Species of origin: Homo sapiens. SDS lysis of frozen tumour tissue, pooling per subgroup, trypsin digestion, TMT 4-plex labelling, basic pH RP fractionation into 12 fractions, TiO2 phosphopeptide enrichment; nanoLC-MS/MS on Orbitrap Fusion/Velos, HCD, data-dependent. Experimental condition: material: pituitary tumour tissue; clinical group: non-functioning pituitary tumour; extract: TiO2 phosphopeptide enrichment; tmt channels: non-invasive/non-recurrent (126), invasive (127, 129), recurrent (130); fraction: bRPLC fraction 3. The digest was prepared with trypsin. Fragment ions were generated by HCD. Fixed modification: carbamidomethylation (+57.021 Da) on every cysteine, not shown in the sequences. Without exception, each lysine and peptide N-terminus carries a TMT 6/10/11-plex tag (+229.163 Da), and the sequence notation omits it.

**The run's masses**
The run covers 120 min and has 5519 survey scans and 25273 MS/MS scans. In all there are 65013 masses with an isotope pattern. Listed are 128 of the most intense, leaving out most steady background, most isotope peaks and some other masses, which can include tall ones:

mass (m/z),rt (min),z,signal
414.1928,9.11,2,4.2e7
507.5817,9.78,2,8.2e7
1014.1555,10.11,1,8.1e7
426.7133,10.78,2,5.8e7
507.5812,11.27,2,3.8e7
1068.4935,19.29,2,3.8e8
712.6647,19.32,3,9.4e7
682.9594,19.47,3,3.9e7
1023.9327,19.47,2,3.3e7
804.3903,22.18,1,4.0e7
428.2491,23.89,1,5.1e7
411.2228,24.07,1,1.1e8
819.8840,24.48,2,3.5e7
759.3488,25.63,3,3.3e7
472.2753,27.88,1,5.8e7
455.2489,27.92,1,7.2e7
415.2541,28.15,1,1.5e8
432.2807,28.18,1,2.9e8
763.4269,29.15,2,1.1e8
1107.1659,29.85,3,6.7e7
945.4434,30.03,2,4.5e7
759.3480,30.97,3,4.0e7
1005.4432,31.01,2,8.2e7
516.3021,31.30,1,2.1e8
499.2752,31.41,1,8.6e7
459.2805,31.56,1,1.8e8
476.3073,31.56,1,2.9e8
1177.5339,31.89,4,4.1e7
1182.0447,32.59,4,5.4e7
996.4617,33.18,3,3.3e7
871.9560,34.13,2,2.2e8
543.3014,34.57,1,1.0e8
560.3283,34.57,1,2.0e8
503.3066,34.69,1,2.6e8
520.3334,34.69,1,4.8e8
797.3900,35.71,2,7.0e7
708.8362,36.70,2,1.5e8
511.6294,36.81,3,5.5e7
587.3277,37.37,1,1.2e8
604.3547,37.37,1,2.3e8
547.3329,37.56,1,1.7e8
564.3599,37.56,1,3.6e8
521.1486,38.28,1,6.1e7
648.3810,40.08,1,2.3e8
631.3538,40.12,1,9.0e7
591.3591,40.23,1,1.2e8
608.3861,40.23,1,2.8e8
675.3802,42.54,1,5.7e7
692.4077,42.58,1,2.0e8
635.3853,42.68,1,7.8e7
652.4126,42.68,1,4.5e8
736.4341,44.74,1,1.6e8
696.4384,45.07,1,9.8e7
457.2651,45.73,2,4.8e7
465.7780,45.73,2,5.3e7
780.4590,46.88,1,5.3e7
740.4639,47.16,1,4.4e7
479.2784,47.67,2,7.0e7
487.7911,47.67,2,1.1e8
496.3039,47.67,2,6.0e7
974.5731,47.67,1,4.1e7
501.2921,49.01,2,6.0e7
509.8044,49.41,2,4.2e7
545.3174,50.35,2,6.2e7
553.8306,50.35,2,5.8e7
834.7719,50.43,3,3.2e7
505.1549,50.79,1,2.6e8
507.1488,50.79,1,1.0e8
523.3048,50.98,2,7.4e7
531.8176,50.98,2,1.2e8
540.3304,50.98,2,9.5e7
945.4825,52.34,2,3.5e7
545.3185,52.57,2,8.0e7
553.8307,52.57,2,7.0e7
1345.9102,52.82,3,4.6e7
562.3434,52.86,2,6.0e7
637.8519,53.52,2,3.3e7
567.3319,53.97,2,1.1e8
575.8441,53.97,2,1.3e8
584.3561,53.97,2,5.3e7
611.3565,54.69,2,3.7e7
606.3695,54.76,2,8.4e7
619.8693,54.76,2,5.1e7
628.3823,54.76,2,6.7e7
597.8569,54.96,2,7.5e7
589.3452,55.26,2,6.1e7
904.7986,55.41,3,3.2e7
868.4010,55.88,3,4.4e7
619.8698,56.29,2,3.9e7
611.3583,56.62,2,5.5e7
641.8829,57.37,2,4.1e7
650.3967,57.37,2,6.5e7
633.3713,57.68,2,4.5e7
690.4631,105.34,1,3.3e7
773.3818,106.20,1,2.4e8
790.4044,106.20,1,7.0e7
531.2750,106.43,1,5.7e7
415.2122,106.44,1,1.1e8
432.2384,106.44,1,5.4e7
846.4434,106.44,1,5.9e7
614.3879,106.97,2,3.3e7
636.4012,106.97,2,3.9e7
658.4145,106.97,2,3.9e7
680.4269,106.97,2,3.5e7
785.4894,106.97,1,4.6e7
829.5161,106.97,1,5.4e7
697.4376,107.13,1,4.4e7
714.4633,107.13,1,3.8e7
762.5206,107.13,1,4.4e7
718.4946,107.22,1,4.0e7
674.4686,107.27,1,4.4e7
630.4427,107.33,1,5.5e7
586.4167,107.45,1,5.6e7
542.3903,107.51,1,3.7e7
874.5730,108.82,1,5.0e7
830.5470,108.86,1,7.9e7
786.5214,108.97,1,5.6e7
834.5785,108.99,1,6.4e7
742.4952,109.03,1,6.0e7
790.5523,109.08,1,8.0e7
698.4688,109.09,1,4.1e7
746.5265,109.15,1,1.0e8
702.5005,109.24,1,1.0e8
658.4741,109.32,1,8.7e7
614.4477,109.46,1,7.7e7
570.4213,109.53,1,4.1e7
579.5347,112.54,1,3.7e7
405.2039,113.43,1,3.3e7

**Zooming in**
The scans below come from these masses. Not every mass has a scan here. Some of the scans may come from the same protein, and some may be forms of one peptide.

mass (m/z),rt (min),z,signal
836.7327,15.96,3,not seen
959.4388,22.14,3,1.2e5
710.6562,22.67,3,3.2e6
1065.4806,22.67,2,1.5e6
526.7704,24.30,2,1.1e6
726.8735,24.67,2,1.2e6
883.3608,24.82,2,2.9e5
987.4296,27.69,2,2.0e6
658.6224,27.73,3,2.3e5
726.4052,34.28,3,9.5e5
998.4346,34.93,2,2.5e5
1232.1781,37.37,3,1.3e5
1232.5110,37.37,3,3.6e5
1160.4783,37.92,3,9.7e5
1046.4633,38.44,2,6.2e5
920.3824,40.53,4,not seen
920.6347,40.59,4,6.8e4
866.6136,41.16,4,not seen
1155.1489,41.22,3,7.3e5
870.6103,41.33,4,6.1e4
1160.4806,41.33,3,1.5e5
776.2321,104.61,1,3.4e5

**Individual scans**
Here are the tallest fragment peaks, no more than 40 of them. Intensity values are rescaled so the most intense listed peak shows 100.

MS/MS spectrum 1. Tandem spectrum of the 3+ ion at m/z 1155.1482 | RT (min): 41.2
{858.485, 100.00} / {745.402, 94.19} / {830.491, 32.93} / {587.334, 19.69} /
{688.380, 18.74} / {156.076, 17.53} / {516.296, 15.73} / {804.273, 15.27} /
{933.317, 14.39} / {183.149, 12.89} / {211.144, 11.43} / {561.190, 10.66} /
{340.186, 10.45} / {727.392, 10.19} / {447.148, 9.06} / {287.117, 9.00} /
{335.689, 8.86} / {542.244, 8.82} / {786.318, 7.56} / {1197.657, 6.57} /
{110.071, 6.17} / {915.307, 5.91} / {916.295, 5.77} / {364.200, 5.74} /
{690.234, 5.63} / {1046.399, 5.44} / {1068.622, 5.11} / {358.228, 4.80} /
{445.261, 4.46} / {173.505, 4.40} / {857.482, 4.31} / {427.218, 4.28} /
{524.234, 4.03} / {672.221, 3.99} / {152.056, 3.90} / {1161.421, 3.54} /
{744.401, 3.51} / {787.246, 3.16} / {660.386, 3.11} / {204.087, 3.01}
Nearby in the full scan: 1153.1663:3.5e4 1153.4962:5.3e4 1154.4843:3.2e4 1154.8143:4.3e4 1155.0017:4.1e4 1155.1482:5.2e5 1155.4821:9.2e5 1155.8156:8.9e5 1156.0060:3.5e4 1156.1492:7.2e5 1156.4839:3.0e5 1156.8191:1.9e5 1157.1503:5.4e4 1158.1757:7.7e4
Match: GASAATGIPLESDEDSNDNDNDIENENCMH
Conf.: near certain, 99%
Not ruled out: nothing close
Peak assignments:
156.076,y1
287.117,y2
447.148,y3
561.190,y4
690.234,y5
804.273,y6
933.317,y7
1046.399,y8
1161.421,y9
358.228,b2
445.261,b3
516.296,b4
587.334,b5
688.380,b6
745.402,b7
858.485,b8
1068.622,b10
1197.657,b11
672.221,y5-H2O
787.246,y6-NH3
915.307,y7-H2O
916.295,y7-NH3
727.392,b7-H2O
660.386,a6
830.491,a8
183.149,internal IP-CO
211.144,internal IP
340.186,internal PLE
427.218,internal PLES
542.244,internal PLESD
110.071,Imm-H

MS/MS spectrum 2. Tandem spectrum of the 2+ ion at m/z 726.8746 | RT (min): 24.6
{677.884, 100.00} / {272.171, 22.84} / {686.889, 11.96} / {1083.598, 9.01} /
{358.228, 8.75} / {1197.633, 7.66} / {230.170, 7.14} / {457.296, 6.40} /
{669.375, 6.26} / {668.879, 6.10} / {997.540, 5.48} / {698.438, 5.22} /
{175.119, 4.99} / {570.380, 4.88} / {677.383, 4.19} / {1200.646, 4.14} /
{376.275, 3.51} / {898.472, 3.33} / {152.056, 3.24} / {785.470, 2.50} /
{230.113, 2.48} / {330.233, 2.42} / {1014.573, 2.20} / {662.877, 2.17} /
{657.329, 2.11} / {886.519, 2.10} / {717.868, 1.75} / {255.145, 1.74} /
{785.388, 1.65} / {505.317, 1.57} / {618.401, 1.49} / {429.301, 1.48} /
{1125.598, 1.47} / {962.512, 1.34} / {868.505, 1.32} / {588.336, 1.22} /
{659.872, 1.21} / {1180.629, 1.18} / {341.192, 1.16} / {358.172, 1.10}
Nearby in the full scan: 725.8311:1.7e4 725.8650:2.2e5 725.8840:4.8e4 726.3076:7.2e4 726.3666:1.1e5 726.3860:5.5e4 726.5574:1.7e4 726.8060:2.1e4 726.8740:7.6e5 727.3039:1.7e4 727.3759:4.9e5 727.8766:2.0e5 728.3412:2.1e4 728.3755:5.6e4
Match: QVLQSTQS(ph)PR
Conf.: near certain, 99%
Not ruled out: nothing close
Peak assignments:
175.119,y1
272.171,y2
358.228,b1
457.296,b2
570.380,b3
698.438,b4
785.470,b5
886.519,b6
1014.573,b7
255.145,y2-NH3
341.192,y3-H3PO4
657.329,y6-H3PO4
785.388,y7-H3PO4
898.472,y8-H3PO4
868.505,b6-H2O
997.540,b7-NH3
1083.598,b8-H3PO4
330.233,a1
429.301,a2
677.884,precursor-H3PO4²⁺
717.868,precursor-H2O²⁺
230.113,internal TQ
230.170,whole tag

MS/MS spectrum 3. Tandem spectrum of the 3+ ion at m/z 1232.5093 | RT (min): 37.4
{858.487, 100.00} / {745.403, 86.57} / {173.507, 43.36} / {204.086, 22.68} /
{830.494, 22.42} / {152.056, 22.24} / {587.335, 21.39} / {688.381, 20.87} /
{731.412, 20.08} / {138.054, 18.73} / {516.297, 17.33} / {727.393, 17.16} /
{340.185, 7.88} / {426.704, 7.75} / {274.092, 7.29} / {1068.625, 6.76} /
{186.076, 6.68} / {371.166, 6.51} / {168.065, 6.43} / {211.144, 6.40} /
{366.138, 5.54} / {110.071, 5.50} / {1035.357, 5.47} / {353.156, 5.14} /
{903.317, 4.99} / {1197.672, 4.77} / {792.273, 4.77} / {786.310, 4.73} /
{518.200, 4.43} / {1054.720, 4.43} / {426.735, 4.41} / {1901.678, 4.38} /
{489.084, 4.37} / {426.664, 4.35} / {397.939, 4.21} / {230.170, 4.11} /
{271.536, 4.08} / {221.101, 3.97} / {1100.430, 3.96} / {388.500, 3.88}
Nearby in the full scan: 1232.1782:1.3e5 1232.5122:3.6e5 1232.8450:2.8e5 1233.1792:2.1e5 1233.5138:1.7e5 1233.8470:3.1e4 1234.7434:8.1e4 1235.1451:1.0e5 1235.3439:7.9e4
Match: GASAATGIPLESDEDSNDNDNDIENENCM(ox)HTN via the M+1 peak
Conf.: likely, 75%
Not ruled out: GASAATGIPLESDEDSN(deam)DNDNDIENENCM(ox)HTN [long shot, 5%]; GASAATGIPLESDEDSNDNDN(deam)DIENENCM(ox)HTN [long shot, 5%]
Either deamidation, or the instrument picked a heavier isotope.
Peak assignments (first sequence):
371.166,y3
518.200,y4
792.273,y6
1035.357,y8
516.297,b4
587.335,b5
688.381,b6
745.403,b7
858.487,b8
1068.625,b10
1197.672,b11
353.156,y3-H2O
903.317,y7-H2O
727.393,b7-H2O
830.494,a8
211.144,internal IP
340.185,internal PLE
110.071,Imm-H
230.170,whole tag

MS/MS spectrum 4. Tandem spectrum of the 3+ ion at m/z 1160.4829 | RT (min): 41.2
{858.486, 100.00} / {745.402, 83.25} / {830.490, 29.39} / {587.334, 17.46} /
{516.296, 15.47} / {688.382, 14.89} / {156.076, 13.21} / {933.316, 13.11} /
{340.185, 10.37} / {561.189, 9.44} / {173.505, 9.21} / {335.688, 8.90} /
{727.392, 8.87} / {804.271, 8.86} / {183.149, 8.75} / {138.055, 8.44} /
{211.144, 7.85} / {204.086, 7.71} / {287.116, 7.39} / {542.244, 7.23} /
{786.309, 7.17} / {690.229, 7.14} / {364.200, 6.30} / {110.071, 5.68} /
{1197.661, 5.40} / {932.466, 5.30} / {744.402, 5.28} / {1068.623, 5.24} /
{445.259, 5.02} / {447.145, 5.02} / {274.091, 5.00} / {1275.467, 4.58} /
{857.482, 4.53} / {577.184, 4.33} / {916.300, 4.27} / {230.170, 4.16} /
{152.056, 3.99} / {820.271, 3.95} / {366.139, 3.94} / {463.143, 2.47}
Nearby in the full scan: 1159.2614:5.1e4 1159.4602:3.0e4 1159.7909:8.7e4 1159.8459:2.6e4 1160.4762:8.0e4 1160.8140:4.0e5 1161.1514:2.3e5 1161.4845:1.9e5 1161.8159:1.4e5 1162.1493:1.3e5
Relative to scan 1, this peptide measures about 16.00 Da heavier. The peaks in common include that scan's b8, y1, y2, y3, y4, y5, y6 and y7.
Match: GASAATGIP(ox)LESDEDSNDNDNDIENENCMH
Conf.: very likely, 90%
Not ruled out: nothing close
Peak assignments:
156.076,y1
287.116,y2
447.145,y3
561.189,y4
690.229,y5
804.271,y6
933.316,y7
1275.467,y10
445.259,b3
516.296,b4
587.334,b5
688.382,b6
745.402,b7
858.486,b8
727.392,b7-H2O
830.490,a8
110.071,Imm-H
230.170,whole tag

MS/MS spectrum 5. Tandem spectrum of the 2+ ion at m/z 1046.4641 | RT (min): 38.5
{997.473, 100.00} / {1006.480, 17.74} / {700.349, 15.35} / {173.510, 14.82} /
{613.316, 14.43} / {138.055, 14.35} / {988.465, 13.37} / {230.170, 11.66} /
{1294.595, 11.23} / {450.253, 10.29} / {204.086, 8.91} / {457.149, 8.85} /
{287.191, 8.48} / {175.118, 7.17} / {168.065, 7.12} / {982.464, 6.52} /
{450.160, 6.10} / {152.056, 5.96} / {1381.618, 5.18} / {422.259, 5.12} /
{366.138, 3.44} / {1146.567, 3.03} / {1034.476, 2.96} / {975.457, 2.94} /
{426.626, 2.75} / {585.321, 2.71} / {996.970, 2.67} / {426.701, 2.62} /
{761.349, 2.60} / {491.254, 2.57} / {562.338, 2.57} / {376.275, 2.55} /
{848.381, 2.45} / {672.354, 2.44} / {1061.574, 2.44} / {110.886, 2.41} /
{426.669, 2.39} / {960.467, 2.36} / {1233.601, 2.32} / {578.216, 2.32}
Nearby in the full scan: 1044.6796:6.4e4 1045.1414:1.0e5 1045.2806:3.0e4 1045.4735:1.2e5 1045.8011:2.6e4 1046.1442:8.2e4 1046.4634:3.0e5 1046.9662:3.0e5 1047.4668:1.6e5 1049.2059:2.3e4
Match: GYYSPYSVSGSGS(ph)TAGSR
Conf.: toss-up, 50%
Not ruled out: GYYSPYSVSGS(ph)GSTAGSR [toss-up, 45%]
The peaks do not settle the modification site.
Peak assignments (first sequence):
175.118,y1
491.254,y5
287.191,b1
450.253,b2
613.316,b3
700.349,b4
960.467,b6
1146.567,b8
1233.601,b9
761.349,y9-H3PO4
848.381,y10-H3PO4
1034.476,y12-H3PO4
1294.595,y14-H3PO4
1381.618,y15-H3PO4
422.259,a2
585.321,a3
672.354,a4
997.473,precursor-H3PO4²⁺
230.170,whole tag

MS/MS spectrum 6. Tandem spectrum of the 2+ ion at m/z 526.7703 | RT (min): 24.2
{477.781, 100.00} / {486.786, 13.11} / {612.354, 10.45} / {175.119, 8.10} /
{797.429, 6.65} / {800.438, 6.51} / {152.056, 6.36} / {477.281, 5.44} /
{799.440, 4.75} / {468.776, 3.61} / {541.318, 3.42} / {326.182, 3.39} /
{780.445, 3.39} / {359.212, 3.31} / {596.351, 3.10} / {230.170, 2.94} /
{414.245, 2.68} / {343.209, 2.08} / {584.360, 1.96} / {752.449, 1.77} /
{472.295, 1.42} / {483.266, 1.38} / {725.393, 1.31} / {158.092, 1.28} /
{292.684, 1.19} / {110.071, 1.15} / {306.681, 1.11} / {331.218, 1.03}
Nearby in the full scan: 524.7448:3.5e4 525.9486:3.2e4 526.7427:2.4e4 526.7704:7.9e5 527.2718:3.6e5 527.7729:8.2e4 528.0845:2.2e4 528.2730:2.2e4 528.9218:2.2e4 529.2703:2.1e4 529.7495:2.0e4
Match: ELS(ph)APAR
Conf.: very likely, 90%
Not ruled out: nothing close
Peak assignments:
175.119,y1
343.209,y3
414.245,y4
359.212,b1
472.295,b2
158.092,y1-NH3
326.182,y3-NH3
483.266,y5-H3PO4
596.351,y6-H3PO4
541.318,b3-H3PO4
612.354,b4-H3PO4
780.445,b6-H3PO4
331.218,a1
477.781,precursor-H3PO4²⁺
230.170,whole tag

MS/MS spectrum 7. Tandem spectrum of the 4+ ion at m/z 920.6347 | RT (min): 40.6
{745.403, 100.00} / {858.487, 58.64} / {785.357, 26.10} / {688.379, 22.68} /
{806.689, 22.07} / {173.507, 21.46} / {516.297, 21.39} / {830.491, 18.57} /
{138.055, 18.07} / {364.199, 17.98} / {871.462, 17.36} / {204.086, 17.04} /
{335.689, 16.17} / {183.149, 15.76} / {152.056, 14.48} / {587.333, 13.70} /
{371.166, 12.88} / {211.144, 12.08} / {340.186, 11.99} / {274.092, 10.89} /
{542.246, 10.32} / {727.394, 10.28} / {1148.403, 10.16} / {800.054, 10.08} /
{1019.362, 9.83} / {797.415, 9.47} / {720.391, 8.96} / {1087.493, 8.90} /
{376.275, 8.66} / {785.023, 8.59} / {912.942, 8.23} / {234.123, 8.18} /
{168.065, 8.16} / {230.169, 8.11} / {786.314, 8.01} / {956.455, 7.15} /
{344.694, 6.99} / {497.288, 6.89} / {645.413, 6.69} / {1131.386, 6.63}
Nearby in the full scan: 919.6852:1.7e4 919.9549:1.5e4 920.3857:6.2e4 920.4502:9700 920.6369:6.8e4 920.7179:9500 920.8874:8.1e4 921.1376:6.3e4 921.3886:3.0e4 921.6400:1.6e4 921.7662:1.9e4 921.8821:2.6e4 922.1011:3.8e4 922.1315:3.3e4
Match: GASAATGIPLESDEDSNDNDNDIENENCMHTN via the M+1 peak
Conf.: toss-up, 60%
Not ruled out: GASAATGIPLESDEDSNDNDN(deam)DIENENCMHTN [long shot, 10%]; GASAATGIPLESDEDSNDN(deam)DNDIENENCMHTN [long shot, 10%]; GASAATGIPLESDEDSN(deam)DNDNDIENENCMHTN [long shot, 10%]
Either deamidation, or the instrument picked a heavier isotope.
Peak assignments (first sequence):
371.166,y3
1019.362,y8
1148.403,y9
516.297,b4
587.333,b5
688.379,b6
745.403,b7
858.487,b8
1131.386,y9-NH3
727.394,b7-H2O
830.491,a8
183.149,internal IP-CO
211.144,internal IP
340.186,internal PLE
542.246,internal PLESD
230.169,whole tag

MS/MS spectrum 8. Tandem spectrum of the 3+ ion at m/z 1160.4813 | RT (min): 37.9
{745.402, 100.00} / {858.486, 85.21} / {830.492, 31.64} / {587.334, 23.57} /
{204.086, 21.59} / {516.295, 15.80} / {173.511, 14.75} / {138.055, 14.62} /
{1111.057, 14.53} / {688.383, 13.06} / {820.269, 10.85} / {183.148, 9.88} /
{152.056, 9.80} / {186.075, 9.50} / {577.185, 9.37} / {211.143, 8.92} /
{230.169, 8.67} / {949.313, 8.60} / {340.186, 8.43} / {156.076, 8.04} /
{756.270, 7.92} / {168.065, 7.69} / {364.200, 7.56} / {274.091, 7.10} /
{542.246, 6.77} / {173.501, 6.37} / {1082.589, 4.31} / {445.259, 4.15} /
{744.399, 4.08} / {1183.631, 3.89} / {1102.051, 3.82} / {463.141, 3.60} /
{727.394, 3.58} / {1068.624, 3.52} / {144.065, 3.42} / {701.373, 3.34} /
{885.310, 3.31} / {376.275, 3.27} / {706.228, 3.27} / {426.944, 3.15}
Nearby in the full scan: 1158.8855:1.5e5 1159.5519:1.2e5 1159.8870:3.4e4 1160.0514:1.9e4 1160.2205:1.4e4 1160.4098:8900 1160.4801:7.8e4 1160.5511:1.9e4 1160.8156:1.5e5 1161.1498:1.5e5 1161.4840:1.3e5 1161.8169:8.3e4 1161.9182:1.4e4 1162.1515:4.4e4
The same precursor as scan 4, but 3 min earlier. A modification may sit on another residue here, which would move the fragments between the two sites. Recurring here: scan 4's b3, b4, b5, b6, b7, b8 and y1.
Match: GASAATGIPLESDEDSNDNDNDIENENCM(ox)H
Conf.: very likely, 90%
Not ruled out: nothing close
Peak assignments:
156.076,y1
463.141,y3
577.185,y4
706.228,y5
820.269,y6
949.313,y7
445.259,b3
516.295,b4
587.334,b5
688.383,b6
745.402,b7
858.486,b8
1068.624,b10
756.270,y6-CH4SO
885.310,y7-CH4SO
727.394,b7-H2O
830.492,a8
183.148,internal IP-CO
211.143,internal IP
340.186,internal PLE
542.246,internal PLESD
230.169,whole tag

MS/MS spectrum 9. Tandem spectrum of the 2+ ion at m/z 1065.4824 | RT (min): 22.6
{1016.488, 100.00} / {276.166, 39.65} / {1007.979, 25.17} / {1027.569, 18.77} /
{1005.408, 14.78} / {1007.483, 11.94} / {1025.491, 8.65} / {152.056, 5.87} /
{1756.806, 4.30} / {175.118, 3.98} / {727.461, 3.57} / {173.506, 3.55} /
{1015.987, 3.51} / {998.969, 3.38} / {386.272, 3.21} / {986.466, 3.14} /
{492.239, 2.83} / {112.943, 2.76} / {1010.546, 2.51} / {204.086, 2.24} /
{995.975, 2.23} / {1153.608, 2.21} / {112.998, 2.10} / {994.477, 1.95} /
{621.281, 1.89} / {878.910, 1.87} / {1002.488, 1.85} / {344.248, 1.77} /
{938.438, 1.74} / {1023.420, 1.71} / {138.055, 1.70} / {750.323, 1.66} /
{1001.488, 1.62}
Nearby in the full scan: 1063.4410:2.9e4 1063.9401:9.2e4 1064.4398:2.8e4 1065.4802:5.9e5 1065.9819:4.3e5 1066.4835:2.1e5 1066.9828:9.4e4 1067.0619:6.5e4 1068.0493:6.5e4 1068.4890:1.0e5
Match: RVIENADGS(ph)EEETDTR
Conf.: near certain, 99%
Not ruled out: nothing close
Peak assignments:
175.118,y1
276.166,y2
492.239,y4
621.281,y5
750.323,y6
386.272,b1
727.461,b4
1027.569,b7
1005.408,y9-H3PO4
1010.546,b7-NH3
1153.608,b9-H3PO4
1756.806,b14-H3PO4
878.910,b14-H3PO4²⁺
1016.488,precursor-H3PO4²⁺

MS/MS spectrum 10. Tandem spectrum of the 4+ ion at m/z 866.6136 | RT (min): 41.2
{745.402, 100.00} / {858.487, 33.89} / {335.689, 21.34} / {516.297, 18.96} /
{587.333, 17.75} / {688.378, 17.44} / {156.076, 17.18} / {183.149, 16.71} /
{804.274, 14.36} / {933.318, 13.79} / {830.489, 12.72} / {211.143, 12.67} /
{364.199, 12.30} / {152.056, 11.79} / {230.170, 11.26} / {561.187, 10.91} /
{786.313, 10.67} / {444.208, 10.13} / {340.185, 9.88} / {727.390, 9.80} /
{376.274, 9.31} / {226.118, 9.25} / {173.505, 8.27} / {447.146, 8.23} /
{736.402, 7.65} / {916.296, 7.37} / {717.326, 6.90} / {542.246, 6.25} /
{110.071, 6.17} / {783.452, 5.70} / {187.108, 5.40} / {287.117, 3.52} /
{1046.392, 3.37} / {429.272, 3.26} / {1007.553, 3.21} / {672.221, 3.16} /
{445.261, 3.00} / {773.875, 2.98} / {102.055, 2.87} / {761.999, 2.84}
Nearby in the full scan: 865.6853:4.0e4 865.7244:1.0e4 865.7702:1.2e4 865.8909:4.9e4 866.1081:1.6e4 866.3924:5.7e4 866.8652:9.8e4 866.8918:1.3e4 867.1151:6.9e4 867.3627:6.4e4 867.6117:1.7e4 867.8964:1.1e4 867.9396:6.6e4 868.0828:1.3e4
Same neutral mass as scan 1, at another charge and at about the same time. Recurring here: that scan's b8, y1, y2, y3, y4, y6, y7 and y8.
Match: GASAATGIPLESDEDSNDNDNDIENENCMH
Conf.: very likely, 90%
Not ruled out: nothing close
Peak assignments:
156.076,y1
287.117,y2
447.146,y3
561.187,y4
804.274,y6
933.318,y7
1046.392,y8
445.261,b3
516.297,b4
587.333,b5
688.378,b6
745.402,b7
858.487,b8
672.221,y5-H2O
916.296,y7-NH3
727.390,b7-H2O
830.489,a8
183.149,internal IP-CO
211.143,internal IP
340.185,internal PLE
542.246,internal PLESD
102.055,Imm-E
110.071,Imm-H
230.170,whole tag

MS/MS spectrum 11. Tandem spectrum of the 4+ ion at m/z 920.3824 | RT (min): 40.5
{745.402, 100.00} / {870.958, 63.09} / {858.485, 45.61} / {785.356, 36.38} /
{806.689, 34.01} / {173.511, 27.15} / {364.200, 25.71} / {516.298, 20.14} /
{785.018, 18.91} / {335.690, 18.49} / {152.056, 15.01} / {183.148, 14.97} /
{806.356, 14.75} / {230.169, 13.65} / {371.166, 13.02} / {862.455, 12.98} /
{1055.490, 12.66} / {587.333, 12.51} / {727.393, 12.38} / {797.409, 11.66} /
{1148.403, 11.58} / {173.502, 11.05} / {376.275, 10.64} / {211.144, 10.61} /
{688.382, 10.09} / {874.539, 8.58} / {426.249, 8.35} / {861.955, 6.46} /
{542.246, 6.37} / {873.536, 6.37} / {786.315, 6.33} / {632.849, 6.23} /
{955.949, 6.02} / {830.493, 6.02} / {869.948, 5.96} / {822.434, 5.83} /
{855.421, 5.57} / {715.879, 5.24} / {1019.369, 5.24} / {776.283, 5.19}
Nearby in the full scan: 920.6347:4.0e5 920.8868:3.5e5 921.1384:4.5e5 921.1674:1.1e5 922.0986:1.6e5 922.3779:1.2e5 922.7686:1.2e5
Against scan 10, this peptide measures about 215.08 Da heavier. The peaks in common include scan 10's b4, b5, b6, b7 and b8. Shifted by that mass: scan 10's y6 to 1019.369 (y8 here), y7 to 1148.403 (y9 here).
Match: GASAATGIPLESDEDSNDNDNDIENENCMHTN
Conf.: very likely, 90%
Not ruled out: nothing close
Peak assignments:
371.166,y3
776.283,y6
1019.369,y8
1148.403,y9
516.298,b4
587.333,b5
688.382,b6
745.402,b7
858.485,b8
727.393,b7-H2O
830.493,a8
542.246,internal PLESD
230.169,whole tag

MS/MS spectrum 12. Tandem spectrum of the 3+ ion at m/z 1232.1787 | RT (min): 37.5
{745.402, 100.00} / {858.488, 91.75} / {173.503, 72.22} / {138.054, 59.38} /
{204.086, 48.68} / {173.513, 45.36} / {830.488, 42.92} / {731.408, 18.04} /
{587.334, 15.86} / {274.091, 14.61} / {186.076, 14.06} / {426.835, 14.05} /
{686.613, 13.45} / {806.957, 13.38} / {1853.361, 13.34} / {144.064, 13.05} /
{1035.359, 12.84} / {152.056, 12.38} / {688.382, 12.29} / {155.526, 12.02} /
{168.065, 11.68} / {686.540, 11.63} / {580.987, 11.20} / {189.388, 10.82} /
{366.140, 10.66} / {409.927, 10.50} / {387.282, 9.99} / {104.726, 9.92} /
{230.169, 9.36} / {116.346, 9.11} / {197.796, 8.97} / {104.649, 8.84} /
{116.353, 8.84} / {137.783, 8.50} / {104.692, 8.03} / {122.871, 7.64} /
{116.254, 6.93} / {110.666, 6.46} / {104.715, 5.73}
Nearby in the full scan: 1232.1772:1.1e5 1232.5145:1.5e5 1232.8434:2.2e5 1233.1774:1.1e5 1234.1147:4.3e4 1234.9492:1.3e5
Against scan 11, this peptide measures about 16.01 Da heavier. Shared peaks include that scan's b5, b6, b7 and b8. Shifted by that mass: that scan's y8 to 1035.359.
Match: GASAATGIPLESDEDSNDNDNDIENENCM(ox)HTN
Conf.: toss-up, 55%
Not ruled out: nothing close
Peak assignments:
1035.359,y8
587.334,b5
688.382,b6
745.402,b7
858.488,b8
830.488,a8
230.169,whole tag

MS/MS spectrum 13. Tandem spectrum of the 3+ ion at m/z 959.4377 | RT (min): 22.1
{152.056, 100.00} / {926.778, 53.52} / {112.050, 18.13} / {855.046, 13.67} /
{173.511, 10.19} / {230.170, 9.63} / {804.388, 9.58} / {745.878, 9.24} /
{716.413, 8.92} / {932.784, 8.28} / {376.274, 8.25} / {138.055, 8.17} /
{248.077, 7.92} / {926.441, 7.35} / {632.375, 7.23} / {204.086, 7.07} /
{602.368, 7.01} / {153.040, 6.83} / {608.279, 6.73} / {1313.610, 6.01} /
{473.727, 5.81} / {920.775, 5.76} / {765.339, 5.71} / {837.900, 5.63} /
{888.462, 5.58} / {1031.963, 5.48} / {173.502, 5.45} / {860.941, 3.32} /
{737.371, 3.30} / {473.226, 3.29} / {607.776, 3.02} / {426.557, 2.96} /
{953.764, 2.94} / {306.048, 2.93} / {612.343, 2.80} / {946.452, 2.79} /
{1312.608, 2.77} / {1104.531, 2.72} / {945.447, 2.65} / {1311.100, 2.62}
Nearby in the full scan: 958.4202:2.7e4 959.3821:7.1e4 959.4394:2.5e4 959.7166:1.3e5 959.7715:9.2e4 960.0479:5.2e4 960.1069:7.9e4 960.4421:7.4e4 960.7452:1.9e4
Match: ENQSEGKGSDS(ph)DSEGDNPEK
Conf.: likely, 70%
Not ruled out: ENQSEGKGS(ph)DSDSEGDNPEK [long shot, 10%]; ENQS(ph)EGKGSDSDSEGDNPEK [long shot, 10%]
The peaks do not settle the modification site.
Peak assignments (first sequence):
376.274,y1
602.368,y3
716.413,y4
888.462,y6
1104.531,y8
745.878,b10²⁺
737.371,b10-NH3²⁺
837.900,b12-H3PO4²⁺
1031.963,b16-H3PO4²⁺
926.778,precursor-H3PO4³⁺
953.764,precursor-NH3³⁺
230.170,whole tag

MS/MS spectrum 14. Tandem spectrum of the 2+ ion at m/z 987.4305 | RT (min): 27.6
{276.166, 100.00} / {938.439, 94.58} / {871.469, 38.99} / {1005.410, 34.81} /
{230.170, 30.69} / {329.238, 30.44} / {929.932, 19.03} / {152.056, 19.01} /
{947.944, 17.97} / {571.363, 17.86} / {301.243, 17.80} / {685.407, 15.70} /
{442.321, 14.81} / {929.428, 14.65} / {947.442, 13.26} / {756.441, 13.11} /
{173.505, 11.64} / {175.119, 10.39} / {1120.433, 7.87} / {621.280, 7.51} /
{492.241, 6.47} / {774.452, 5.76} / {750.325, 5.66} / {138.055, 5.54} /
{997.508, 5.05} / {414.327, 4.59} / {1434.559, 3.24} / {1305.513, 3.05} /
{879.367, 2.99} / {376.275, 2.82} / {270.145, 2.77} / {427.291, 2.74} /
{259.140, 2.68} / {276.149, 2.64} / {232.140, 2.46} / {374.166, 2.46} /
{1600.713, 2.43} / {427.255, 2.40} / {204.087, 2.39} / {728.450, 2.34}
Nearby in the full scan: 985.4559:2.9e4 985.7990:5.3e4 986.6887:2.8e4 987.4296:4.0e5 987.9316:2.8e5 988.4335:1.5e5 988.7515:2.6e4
Against scan 9, the neutral mass is about 156.10 Da lighter. The peaks in common include scan 9's y1, y2, y4, y5 and y6. Moved by the same mass: that scan's b4 to 571.363 (b3 here), b7 to 871.469 (b6 here).
Match: VIENADGS(ph)EEETDTR
Conf.: near certain, 99%
Not ruled out: nothing close
Peak assignments:
175.119,y1
276.166,y2
492.241,y4
621.280,y5
750.325,y6
879.367,y7
329.238,b1
442.321,b2
571.363,b3
685.407,b4
756.441,b5
871.469,b6
259.140,y2-NH3
374.166,y3-NH3
1005.410,y9-H3PO4
1120.433,y10-H3PO4
1305.513,y12-H3PO4
1434.559,y13-H3PO4
997.508,b8-H3PO4
1600.713,b13-H3PO4
301.243,a1
414.327,a2
728.450,a5
938.439,precursor-H3PO4²⁺
230.170,whole tag

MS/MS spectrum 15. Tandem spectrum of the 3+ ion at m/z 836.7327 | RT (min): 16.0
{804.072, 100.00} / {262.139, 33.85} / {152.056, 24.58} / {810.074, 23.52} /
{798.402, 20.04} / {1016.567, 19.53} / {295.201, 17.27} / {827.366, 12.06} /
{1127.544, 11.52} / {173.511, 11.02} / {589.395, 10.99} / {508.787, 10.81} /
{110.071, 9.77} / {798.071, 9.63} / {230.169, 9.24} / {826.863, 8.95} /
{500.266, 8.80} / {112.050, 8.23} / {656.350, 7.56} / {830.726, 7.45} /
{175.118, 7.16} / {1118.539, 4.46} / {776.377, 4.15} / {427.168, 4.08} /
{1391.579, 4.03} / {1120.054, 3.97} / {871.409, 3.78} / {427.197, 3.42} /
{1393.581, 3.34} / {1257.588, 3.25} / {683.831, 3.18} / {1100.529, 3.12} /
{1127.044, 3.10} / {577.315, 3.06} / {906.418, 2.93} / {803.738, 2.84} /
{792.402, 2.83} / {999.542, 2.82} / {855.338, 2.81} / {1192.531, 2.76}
Match: SNS(ph)QENVEASHPSQDGKR
Conf.: toss-up, 50%
Not ruled out: S(ph)NSQENVEASHPSQDGKR [long shot, 35%]
The peaks do not settle the modification site.
Peak assignments (first sequence):
175.118,y1
589.395,y3
295.201,y3²⁺
1016.567,y7
508.787,y7²⁺
577.315,y8²⁺
656.350,y10²⁺
855.338,b5
999.542,y7-NH3
500.266,b3-H3PO4
871.409,b6-H3PO4
1257.588,b10-H3PO4
1118.539,b17-H3PO4²⁺
804.072,precursor-H3PO4³⁺
830.726,precursor-H2O³⁺
110.071,Imm-H
230.169,whole tag

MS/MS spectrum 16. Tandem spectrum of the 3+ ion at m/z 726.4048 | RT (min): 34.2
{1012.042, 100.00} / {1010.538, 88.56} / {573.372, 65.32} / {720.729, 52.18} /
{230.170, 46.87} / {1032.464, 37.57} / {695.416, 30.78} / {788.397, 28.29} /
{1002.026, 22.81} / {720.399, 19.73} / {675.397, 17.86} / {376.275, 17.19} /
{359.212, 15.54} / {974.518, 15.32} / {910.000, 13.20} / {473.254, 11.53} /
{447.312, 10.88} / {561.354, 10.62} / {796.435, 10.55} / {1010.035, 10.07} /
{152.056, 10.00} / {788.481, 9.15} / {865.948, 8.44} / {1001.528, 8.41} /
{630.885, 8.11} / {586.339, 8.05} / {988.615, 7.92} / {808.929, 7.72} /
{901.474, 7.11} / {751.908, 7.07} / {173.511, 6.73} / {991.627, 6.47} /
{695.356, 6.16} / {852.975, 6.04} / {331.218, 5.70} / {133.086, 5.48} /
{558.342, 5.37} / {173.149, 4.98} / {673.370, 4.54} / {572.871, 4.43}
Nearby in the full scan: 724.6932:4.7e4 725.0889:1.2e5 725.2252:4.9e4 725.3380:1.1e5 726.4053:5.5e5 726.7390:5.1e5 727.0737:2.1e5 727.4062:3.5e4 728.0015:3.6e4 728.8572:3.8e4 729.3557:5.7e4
Match: ENLSDEDKLNNAK
Conf.: near certain, 99%
Not ruled out: nothing close
Peak assignments:
376.275,y1
447.312,y2
561.354,y3
675.397,y4
788.481,y5
573.372,y6²⁺
630.885,y7²⁺
796.435,y10²⁺
852.975,y11²⁺
910.000,y12²⁺
359.212,b1
473.254,b2
586.339,b3
673.370,b4
788.397,b5
1032.464,b7
751.908,b9²⁺
808.929,b10²⁺
865.948,b11²⁺
901.474,b12²⁺
331.218,a1
558.342,a3
720.399,precursor-H2O³⁺
720.729,precursor-NH3³⁺
230.170,whole tag

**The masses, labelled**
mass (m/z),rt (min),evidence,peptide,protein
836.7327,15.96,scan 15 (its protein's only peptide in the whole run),SNS(ph)QENVEASHPSQDGKR (site uncertain),APBA1 (rests on one peptide)
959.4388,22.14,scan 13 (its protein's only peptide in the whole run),ENQSEGKGSDS(ph)DSEGDNPEK (site uncertain),VPS4A (rests on one peptide)
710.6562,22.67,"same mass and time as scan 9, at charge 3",RVIENADGS(ph)EEETDTR,MYH11
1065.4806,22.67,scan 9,RVIENADGS(ph)EEETDTR,MYH11
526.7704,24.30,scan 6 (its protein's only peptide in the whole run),ELS(ph)APAR,ISCU (rests on one peptide)
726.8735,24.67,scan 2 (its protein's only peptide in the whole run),QVLQSTQS(ph)PR,PALM2AKAP2 (rests on one peptide)
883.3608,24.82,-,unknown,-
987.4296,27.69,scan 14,VIENADGS(ph)EEETDTR,MYH11
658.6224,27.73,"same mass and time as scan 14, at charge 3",VIENADGS(ph)EEETDTR,MYH11
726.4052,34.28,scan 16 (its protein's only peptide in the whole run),ENLSDEDKLNNAK,PLS1 (rests on one peptide)
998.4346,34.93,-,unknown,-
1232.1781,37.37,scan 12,GASAATGIPLESDEDSNDNDNDIENENCM(ox)HTN (uncertain),"USP15, if the peptide is right"
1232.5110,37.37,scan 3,GASAATGIPLESDEDSNDNDNDIENENCM(ox)HTN via the M+1 peak (uncertain),USP15
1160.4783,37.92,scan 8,GASAATGIPLESDEDSNDNDNDIENENCM(ox)H,USP15
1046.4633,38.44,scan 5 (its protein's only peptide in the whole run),GYYSPYSVSGSGS(ph)TAGSR (site uncertain),PLEC (rests on one peptide)
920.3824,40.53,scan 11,GASAATGIPLESDEDSNDNDNDIENENCMHTN,USP15
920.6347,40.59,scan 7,GASAATGIPLESDEDSNDNDNDIENENCMHTN via the M+1 peak (uncertain),USP15
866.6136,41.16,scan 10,GASAATGIPLESDEDSNDNDNDIENENCMH,USP15
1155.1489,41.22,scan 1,GASAATGIPLESDEDSNDNDNDIENENCMH,USP15
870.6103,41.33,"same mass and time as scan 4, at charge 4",GASAATGIP(ox)LESDEDSNDNDNDIENENCMH,USP15
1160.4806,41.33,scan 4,GASAATGIP(ox)LESDEDSNDNDNDIENENCMH,USP15
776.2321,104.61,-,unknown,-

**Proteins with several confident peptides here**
- Scans 1, 3, 4, 7, 8, 10 and 11: 2 peptides of Ubiquitin carboxyl-terminal hydrolase 15 (USP15, Q9Y4E8). These scans cover residues 950-981 of its 981 residues. Scan 12 may belong here too.
- Scans 9 and 14: 2 peptides of Myosin-11 (MYH11, P35749). These scans cover residues 1946-1961 of its 1972 residues.